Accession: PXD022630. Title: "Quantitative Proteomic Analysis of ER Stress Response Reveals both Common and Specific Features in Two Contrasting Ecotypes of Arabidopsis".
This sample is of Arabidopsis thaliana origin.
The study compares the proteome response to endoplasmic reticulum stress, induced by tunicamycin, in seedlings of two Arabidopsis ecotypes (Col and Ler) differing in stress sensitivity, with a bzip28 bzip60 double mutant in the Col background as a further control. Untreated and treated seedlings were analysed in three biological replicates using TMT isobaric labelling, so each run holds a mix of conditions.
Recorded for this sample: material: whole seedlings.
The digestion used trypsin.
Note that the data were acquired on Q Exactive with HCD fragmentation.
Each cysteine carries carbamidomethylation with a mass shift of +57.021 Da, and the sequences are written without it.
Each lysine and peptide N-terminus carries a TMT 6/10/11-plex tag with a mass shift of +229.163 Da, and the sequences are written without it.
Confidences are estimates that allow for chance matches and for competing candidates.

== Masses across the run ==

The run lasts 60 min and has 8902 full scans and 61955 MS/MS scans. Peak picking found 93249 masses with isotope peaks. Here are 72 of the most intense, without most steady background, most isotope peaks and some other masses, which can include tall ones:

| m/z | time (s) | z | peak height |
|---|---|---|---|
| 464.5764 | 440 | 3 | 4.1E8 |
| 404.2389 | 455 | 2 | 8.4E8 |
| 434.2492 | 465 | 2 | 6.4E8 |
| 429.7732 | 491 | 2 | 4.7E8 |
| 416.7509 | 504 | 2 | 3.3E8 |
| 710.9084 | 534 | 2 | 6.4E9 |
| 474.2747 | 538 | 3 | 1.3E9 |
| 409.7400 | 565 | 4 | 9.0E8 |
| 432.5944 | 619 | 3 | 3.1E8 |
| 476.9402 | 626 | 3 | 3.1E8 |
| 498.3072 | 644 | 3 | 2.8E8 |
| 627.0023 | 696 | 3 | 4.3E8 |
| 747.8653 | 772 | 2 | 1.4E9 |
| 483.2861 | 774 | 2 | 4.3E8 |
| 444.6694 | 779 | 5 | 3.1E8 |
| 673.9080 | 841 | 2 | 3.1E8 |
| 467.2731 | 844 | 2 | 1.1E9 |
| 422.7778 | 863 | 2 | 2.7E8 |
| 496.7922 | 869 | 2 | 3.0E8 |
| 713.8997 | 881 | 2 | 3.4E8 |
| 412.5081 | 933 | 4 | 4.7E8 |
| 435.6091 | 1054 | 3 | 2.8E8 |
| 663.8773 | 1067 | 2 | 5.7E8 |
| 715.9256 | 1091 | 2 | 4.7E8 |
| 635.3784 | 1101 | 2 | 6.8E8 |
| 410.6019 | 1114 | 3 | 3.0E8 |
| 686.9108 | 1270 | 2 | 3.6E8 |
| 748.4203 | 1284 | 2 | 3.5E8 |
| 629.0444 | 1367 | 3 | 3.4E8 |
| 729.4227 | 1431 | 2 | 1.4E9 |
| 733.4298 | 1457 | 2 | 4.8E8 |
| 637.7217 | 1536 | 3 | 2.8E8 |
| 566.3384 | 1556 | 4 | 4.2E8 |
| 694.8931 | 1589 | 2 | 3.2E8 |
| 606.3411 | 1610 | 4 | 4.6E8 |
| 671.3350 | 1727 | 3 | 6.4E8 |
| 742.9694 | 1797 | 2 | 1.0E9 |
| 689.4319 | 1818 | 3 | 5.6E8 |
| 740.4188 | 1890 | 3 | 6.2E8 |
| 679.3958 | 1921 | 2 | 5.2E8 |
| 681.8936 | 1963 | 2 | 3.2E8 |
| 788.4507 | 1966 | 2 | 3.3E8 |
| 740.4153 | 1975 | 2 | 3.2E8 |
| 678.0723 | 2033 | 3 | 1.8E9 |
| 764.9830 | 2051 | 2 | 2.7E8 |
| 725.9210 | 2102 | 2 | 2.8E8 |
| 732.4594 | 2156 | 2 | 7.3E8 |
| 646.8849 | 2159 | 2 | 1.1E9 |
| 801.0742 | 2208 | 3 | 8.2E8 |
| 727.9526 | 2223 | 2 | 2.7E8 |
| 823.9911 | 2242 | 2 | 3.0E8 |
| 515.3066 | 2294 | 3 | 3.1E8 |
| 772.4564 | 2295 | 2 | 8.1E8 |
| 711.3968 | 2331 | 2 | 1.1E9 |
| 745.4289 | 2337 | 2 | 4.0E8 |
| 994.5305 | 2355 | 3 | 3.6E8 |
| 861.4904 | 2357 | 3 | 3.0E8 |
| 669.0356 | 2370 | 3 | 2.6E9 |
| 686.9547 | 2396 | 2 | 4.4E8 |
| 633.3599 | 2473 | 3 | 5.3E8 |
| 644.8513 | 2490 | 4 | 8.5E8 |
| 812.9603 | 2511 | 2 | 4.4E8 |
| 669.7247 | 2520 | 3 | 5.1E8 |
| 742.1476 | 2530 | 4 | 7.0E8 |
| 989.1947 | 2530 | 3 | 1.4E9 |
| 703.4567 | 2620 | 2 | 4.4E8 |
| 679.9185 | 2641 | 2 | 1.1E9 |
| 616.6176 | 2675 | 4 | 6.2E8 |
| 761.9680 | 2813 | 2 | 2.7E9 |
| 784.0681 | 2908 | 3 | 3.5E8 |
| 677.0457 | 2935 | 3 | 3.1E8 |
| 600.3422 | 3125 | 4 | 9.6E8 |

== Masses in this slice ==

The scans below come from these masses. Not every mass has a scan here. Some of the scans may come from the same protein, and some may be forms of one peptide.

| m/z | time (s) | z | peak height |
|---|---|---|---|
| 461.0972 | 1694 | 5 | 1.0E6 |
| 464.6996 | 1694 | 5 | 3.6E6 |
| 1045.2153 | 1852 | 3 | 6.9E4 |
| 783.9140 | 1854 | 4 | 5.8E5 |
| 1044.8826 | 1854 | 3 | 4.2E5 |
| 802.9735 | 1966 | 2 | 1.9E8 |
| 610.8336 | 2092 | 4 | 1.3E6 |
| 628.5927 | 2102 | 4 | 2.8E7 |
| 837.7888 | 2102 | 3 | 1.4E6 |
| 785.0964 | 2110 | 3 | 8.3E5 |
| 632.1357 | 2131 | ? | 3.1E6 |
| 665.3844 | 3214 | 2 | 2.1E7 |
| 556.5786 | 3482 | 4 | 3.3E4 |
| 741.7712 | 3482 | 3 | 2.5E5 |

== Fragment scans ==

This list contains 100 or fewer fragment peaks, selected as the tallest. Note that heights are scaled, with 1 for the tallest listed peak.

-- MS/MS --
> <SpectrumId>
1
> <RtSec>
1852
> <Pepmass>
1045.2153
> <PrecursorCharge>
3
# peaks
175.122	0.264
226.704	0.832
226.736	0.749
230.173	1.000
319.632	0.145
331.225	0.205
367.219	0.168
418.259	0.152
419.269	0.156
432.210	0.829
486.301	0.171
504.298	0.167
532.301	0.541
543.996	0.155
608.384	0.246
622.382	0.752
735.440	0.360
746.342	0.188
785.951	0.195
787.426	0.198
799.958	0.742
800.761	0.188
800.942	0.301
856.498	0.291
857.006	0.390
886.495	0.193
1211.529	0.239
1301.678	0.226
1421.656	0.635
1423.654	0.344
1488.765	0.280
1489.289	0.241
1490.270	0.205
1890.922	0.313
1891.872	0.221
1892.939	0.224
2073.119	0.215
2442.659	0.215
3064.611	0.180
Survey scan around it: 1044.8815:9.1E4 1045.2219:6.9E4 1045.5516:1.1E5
Annotation:
m/z 175.122: y1
m/z 230.173: cleaved tag
m/z 331.225: b1
m/z 418.259: b2
m/z 432.210: y3
m/z 504.298: a3
m/z 532.301: b3
m/z 622.382: b8^2
m/z 735.440: b10^2
m/z 746.342: y7
m/z 787.426: b6
m/z 799.958: b11^2
m/z 856.498: b12^2
m/z 857.006: b12^2+i
m/z 886.495: b7
m/z 1211.529: y11
m/z 1421.656: y13
Proposed peptide: TSNPGTVKPEELPICSFAAAGDCPR as its M+1 isotope
Estimated probability: 99%
Protein: Putative RING-type E3 ubiquitin transferase C3H69 (At3g63550, E0X9N4)

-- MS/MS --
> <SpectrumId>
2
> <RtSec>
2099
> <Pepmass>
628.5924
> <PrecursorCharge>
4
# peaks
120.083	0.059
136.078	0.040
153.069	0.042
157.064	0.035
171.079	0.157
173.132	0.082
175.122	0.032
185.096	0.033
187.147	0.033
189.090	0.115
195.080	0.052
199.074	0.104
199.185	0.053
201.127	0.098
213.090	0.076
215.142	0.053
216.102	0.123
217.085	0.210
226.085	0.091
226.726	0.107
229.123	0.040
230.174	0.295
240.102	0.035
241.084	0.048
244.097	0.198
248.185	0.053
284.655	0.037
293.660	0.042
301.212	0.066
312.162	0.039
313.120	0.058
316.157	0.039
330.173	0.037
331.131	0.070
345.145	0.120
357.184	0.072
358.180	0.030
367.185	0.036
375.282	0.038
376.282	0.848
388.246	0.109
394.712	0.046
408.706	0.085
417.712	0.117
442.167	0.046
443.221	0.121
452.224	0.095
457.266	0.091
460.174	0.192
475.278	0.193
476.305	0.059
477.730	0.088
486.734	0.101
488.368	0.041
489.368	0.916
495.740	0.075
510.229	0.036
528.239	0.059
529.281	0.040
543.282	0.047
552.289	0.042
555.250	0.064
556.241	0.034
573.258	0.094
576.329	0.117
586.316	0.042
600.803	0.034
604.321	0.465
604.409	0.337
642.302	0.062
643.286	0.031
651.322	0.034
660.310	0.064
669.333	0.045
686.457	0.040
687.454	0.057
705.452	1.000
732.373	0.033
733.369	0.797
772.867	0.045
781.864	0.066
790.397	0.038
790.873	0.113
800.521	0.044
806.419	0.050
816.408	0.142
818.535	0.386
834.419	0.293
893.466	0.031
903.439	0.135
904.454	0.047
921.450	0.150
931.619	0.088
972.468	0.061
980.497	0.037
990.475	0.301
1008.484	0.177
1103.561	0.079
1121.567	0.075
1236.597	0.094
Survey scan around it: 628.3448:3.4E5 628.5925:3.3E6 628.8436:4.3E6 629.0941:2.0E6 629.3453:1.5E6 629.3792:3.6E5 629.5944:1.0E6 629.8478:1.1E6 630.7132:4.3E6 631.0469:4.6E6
Annotation:
m/z 171.079: TS-18 internal
m/z 173.132: SI-28 internal
m/z 187.147: IT-28 internal
m/z 189.090: TS internal
m/z 199.074: SE-18 internal
m/z 201.127: SI internal
m/z 215.142: IT internal
m/z 216.102: TN internal
m/z 217.085: SE internal
m/z 226.085: NE-18 internal
m/z 229.123: ID internal
m/z 230.174: cleaved tag
m/z 244.097: NE internal
m/z 301.212: b1
m/z 312.162: IDT-18 internal
m/z 313.120: DTN-18 internal
m/z 316.157: SID internal
m/z 330.173: IDT internal
m/z 331.131: DTN internal
m/z 345.145: TNE internal
m/z 357.184: NEL internal
m/z 376.282: y1
m/z 388.246: b2
m/z 457.266: b3-18
m/z 460.174: DTNE internal
m/z 475.278: b3
m/z 489.368: y2
m/z 576.329: a4
m/z 586.316: b4-18
m/z 604.321: b4
m/z 705.452: y4
m/z 733.369: b5
m/z 800.521: y5-18
m/z 806.419: a6
m/z 816.408: b6-18
m/z 818.535: y5
m/z 834.419: b6
m/z 893.466: a7
m/z 903.439: b7-18
m/z 904.454: b7-18+i
m/z 921.450: b7
m/z 931.619: y6
m/z 980.497: a8
m/z 990.475: b8-18
m/z 1008.484: b8
m/z 1103.561: b9-18
m/z 1121.567: b9
m/z 1236.597: b10
Proposed peptide: ASSEETSSIDTNELITDLK
Estimated probability: 99%
Protein: Protein CURVATURE THYLAKOID 1A, chloroplastic (CURT1A, O04616)

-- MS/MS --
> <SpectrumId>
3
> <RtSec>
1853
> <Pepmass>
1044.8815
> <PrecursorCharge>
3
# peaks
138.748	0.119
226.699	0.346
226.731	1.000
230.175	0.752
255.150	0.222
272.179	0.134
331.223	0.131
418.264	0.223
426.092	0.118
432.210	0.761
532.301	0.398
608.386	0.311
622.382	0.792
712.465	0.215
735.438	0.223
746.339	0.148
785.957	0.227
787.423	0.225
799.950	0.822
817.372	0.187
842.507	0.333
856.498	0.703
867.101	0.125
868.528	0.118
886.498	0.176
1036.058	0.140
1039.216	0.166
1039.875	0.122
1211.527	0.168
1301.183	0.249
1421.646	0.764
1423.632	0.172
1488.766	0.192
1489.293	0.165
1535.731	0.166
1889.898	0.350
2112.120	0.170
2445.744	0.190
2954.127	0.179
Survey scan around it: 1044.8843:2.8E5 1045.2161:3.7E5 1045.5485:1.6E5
Annotation:
m/z 230.175: cleaved tag
m/z 255.150: y2-17
m/z 272.179: y2
m/z 331.223: b1
m/z 418.264: b2
m/z 432.210: y3
m/z 532.301: b3
m/z 622.382: b8^2
m/z 712.465: PGTVK internal
m/z 735.438: b10^2
m/z 746.339: y7
m/z 787.423: b6
m/z 799.950: b11^2
m/z 817.372: y8
m/z 856.498: b12^2
m/z 886.498: b7
m/z 1039.216: parent-17^3
m/z 1211.527: y11
m/z 1301.183: y22^2
m/z 1421.646: y13
m/z 1889.898: y17
Proposed peptide: TSNPGTVKPEELPICSFAAAGDCPR
Estimated probability: 99%
Protein: Putative RING-type E3 ubiquitin transferase C3H69 (At3g63550, E0X9N4)

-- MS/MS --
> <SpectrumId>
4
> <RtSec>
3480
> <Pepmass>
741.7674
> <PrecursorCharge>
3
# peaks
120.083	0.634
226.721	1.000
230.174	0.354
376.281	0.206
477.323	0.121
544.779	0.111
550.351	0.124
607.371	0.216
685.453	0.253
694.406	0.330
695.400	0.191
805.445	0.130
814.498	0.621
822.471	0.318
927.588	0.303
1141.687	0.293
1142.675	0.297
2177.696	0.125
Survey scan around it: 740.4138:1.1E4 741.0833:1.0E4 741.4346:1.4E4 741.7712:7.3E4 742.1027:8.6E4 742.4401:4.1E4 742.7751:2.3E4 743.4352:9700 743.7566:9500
Annotation:
m/z 120.083: immonium F
m/z 230.174: cleaved tag
m/z 376.281: y1
m/z 550.351: y3
m/z 607.371: y4
m/z 685.453: b4
m/z 694.406: y5
m/z 695.400: y5+i
m/z 805.445: y6-17
m/z 814.498: b5
m/z 822.471: y6
m/z 927.588: b6
m/z 1141.687: b8
m/z 1142.675: b8+i
Proposed peptide: QTLLELVDFIQSGSSK
Estimated probability: 99%
Protein: Serine/threonine protein phosphatase 2A 57 kDa regulatory subunit B' beta isoform (B'BETA, O04376)

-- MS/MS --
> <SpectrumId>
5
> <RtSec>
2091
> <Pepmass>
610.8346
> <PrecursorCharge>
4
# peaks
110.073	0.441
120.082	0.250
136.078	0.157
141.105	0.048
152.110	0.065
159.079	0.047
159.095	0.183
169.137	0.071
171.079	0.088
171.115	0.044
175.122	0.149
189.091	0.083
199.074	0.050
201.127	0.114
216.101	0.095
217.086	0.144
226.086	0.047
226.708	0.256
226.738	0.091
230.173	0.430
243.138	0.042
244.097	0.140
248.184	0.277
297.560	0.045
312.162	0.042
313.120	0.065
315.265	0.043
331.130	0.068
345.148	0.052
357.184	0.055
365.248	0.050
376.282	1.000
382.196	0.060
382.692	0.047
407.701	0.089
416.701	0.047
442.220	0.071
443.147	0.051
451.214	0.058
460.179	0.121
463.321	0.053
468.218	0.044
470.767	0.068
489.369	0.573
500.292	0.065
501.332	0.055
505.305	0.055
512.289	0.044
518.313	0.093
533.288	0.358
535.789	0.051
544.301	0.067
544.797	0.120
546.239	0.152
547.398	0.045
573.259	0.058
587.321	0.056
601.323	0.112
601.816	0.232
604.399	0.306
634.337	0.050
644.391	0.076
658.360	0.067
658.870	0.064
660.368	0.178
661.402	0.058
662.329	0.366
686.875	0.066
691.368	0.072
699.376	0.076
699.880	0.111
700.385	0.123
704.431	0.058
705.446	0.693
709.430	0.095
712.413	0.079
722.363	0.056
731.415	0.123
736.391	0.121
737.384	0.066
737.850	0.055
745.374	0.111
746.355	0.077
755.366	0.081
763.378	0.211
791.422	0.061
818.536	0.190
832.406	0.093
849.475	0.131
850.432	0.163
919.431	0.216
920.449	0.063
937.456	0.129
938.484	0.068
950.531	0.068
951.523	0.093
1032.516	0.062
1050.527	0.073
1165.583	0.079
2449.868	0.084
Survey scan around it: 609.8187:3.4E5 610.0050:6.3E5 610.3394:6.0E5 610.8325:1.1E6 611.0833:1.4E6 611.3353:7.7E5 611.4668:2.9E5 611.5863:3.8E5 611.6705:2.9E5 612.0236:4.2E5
Compared with scan 2, this peptide measures about 71.03 Da lighter. Shared peaks include that scan's y1, y2, y4 and y5. Moved by the same mass: scan 2's b4 to 533.288 (b3 here), b5 to 662.329 (b4 here), b6 to 763.378 (b5 here), b7 to 850.432 (b6 here), b8 to 937.456 (b7 here).
Annotation:
m/z 230.173: cleaved tag
m/z 313.120: DTN-18 internal
m/z 331.130: DTN internal
m/z 345.148: TNE internal
m/z 357.184: NEL internal
m/z 376.282: y1
m/z 460.179: DTNE internal
m/z 489.369: y2
m/z 505.305: a3
m/z 533.288: b3
m/z 604.399: y3
m/z 634.337: a4
m/z 662.329: b4
m/z 686.875: y10-18^2
m/z 705.446: y4
m/z 745.374: b5-18
m/z 763.378: b5
m/z 818.536: y5
m/z 832.406: b6-18
m/z 850.432: b6
m/z 919.431: b7-18
m/z 920.449: b7-18+i
m/z 937.456: b7
m/z 1032.516: b8-18
m/z 1050.527: b8
m/z 1165.583: b9
Proposed peptide: SSEETSSIDTNELITDLK
Estimated probability: 99%
Protein: Protein CURVATURE THYLAKOID 1A, chloroplastic (CURT1A, O04616)

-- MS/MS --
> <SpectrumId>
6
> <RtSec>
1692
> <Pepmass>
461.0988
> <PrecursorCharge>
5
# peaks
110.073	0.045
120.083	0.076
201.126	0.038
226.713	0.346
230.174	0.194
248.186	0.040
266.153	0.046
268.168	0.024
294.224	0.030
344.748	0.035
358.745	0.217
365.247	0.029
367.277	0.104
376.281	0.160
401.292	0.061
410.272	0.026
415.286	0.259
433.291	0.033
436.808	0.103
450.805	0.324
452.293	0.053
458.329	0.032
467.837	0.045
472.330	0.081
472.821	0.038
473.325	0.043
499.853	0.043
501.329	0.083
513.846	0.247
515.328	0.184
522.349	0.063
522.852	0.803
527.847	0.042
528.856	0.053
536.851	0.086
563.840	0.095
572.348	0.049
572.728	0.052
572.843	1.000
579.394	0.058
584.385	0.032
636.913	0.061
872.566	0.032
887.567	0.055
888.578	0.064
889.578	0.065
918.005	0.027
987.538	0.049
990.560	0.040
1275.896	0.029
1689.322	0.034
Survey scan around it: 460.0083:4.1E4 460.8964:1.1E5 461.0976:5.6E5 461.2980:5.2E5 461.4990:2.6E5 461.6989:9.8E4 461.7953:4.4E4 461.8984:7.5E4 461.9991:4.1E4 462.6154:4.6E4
Annotation:
m/z 230.174: cleaved tag
m/z 294.224: b1^2
m/z 358.745: b2^2
m/z 367.277: y2^2
m/z 376.281: y1
m/z 415.286: b3^2
m/z 450.805: b4^2
m/z 458.329: y4^2
m/z 513.846: y5-18^2
m/z 515.328: b5^2
m/z 522.852: y5^2
m/z 563.840: b6-18^2
m/z 572.348: y11^3
m/z 572.843: b6^2
m/z 579.394: y6^2
m/z 636.913: y7^2
Proposed peptide: KELAEDIES[Dehydrated]LKK
Estimated probability: 75%
Not ruled out: KELAEDIE[Dehydrated]SLKK 10%
Too few site-determining ions to place the modification firmly.
Protein: Protein CURVATURE THYLAKOID 1A, chloroplastic (CURT1A, O04616)

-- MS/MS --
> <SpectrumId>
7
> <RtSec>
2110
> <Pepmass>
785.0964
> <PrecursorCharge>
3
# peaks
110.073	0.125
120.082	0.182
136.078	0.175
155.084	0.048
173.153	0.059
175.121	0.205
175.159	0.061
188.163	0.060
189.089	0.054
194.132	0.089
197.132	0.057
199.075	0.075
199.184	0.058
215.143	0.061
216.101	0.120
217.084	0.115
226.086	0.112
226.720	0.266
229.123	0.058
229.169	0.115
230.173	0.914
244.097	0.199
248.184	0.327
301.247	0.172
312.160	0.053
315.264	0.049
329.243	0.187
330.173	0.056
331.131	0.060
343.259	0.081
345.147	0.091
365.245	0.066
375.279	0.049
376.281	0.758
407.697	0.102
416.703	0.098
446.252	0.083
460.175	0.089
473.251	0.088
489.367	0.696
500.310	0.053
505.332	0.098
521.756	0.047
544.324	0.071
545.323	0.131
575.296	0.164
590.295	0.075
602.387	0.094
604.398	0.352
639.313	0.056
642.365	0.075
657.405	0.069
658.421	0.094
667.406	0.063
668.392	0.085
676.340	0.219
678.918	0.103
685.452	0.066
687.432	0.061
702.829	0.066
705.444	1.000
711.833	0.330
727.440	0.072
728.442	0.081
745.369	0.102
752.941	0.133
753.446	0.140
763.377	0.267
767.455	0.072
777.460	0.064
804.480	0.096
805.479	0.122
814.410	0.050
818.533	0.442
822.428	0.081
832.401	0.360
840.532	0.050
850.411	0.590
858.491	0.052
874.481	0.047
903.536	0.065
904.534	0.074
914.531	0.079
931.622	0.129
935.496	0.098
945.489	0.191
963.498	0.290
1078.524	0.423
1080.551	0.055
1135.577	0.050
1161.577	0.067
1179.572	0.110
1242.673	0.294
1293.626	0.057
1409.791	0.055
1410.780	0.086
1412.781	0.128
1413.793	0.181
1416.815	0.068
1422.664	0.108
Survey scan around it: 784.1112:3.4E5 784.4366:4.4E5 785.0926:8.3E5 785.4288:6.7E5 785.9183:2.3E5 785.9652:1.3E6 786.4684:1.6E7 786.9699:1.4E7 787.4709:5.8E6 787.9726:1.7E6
Against scan 5, the neutral mass is about 87.04 Da lighter. Recurring here: that scan's y1, y2, y3, y4 and y5. Moved by the same mass: that scan's b3 to 446.252 (b2 here), b4 to 575.296 (b3 here), b5 to 676.340 (b4 here), b6 to 763.377 (b5 here), b7 to 850.411 (b6 here).
Annotation:
m/z 189.089: TS internal
m/z 197.132: IT-18 internal
m/z 199.075: DT-18 internal
m/z 215.143: IT internal
m/z 216.101: TN internal
m/z 217.084: DT internal
m/z 226.086: NE-18 internal
m/z 229.123: ID internal
m/z 230.173: cleaved tag
m/z 244.097: NE internal
m/z 312.160: IDT-18 internal
m/z 330.173: IDT internal
m/z 331.131: DTN internal
m/z 345.147: TNE internal
m/z 376.281: y1
m/z 446.252: b2
m/z 460.175: DTNE internal
m/z 489.367: y2
m/z 575.296: b3
m/z 604.398: y3
m/z 676.340: b4
m/z 687.432: y4-18
m/z 705.444: y4
m/z 745.369: b5-18
m/z 763.377: b5
m/z 818.533: y5
m/z 822.428: a6
m/z 832.401: b6-18
m/z 850.411: b6
m/z 931.622: y6
m/z 935.496: a7
m/z 945.489: b7-18
m/z 963.498: b7
m/z 1078.524: b8
m/z 1179.572: b9
m/z 1293.626: b10
m/z 1422.664: b11
Proposed peptide: SEETSSIDTNELITDLK
Estimated probability: 99%
Protein: Protein CURVATURE THYLAKOID 1A, chloroplastic (CURT1A, O04616)

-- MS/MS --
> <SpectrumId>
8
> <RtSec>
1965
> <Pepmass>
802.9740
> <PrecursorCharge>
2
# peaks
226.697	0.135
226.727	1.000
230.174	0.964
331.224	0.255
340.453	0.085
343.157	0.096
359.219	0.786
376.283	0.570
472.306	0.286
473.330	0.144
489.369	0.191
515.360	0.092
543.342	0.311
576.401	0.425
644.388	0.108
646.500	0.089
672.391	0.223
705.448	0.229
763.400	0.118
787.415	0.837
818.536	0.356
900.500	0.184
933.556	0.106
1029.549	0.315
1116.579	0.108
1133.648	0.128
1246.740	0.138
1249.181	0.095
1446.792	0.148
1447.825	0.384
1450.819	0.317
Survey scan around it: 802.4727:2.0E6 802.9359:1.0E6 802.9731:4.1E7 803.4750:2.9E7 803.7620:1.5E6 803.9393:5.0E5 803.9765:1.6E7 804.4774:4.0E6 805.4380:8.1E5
Annotation:
m/z 230.174: cleaved tag
m/z 331.224: a1
m/z 359.219: b1
m/z 376.283: y1
m/z 472.306: b2
m/z 489.369: y2
m/z 543.342: b3
m/z 576.401: y3
m/z 644.388: a4
m/z 672.391: b4
m/z 705.448: y4
m/z 787.415: b5
m/z 818.536: y5
m/z 900.500: b6
m/z 933.556: y6
m/z 1029.549: b7
m/z 1116.579: b8
m/z 1133.648: y8
m/z 1246.740: y9
Proposed peptide: ELAEDIESLK
Estimated probability: 99%
Protein: Protein CURVATURE THYLAKOID 1A, chloroplastic (CURT1A, O04616)

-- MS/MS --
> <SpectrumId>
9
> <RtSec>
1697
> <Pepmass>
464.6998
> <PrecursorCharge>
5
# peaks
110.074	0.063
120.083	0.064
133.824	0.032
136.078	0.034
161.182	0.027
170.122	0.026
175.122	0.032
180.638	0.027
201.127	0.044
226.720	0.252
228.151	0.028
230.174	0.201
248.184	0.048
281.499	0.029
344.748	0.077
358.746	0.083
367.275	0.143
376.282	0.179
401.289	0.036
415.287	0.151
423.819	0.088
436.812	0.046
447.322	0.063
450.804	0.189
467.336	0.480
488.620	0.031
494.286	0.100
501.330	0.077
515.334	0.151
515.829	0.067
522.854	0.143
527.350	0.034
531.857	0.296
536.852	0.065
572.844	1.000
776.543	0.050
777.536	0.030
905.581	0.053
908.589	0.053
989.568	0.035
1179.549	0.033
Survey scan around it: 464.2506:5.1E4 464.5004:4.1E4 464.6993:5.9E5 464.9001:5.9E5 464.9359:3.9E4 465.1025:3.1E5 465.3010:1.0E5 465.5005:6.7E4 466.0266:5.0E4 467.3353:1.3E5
Annotation:
m/z 201.127: SL internal
m/z 230.174: cleaved tag
m/z 358.746: b2^2
m/z 367.275: y2^2
m/z 376.282: y1
m/z 415.287: b3^2
m/z 423.819: y3^2
m/z 450.804: b4^2
m/z 467.336: y4^2
m/z 515.334: b5^2
m/z 515.829: b5^2+i
m/z 522.854: y5-18^2
m/z 531.857: y5^2
m/z 572.844: b6^2
Proposed peptide: KELAEDIESLKK
Estimated probability: 99%
Protein: Protein CURVATURE THYLAKOID 1A, chloroplastic (CURT1A, O04616)

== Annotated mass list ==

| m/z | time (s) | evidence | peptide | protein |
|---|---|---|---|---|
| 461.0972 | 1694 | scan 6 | KELAEDIES[Dehydrated]LKK (site uncertain) | CURT1A |
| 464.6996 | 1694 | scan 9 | KELAEDIESLKK | CURT1A |
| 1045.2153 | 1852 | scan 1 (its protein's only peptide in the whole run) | TSNPGTVKPEELPICSFAAAGDCPR as its M+1 isotope | At3g63550 (rests on one peptide) |
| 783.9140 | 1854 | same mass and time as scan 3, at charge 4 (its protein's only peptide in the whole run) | TSNPGTVKPEELPICSFAAAGDCPR | At3g63550 (rests on one peptide) |
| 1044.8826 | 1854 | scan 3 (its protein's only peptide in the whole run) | TSNPGTVKPEELPICSFAAAGDCPR | At3g63550 (rests on one peptide) |
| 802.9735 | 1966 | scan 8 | ELAEDIESLK | CURT1A |
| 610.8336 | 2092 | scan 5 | SSEETSSIDTNELITDLK | CURT1A |
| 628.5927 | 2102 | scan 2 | ASSEETSSIDTNELITDLK | CURT1A |
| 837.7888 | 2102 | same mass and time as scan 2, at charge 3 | ASSEETSSIDTNELITDLK | CURT1A |
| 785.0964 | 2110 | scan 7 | SEETSSIDTNELITDLK | CURT1A |
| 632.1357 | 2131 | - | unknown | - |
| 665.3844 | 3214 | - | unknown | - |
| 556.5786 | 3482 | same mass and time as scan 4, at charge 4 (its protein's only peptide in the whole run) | QTLLELVDFIQSGSSK | B'BETA (rests on one peptide) |
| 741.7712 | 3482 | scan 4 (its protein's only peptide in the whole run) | QTLLELVDFIQSGSSK | B'BETA (rests on one peptide) |

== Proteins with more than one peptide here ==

- Scans 2, 5, 6, 7, 8 and 9: 5 peptides of Protein CURVATURE THYLAKOID 1A, chloroplastic (CURT1A, O04616). These scans cover residues 63-81 and 147-158 of its 164 residues.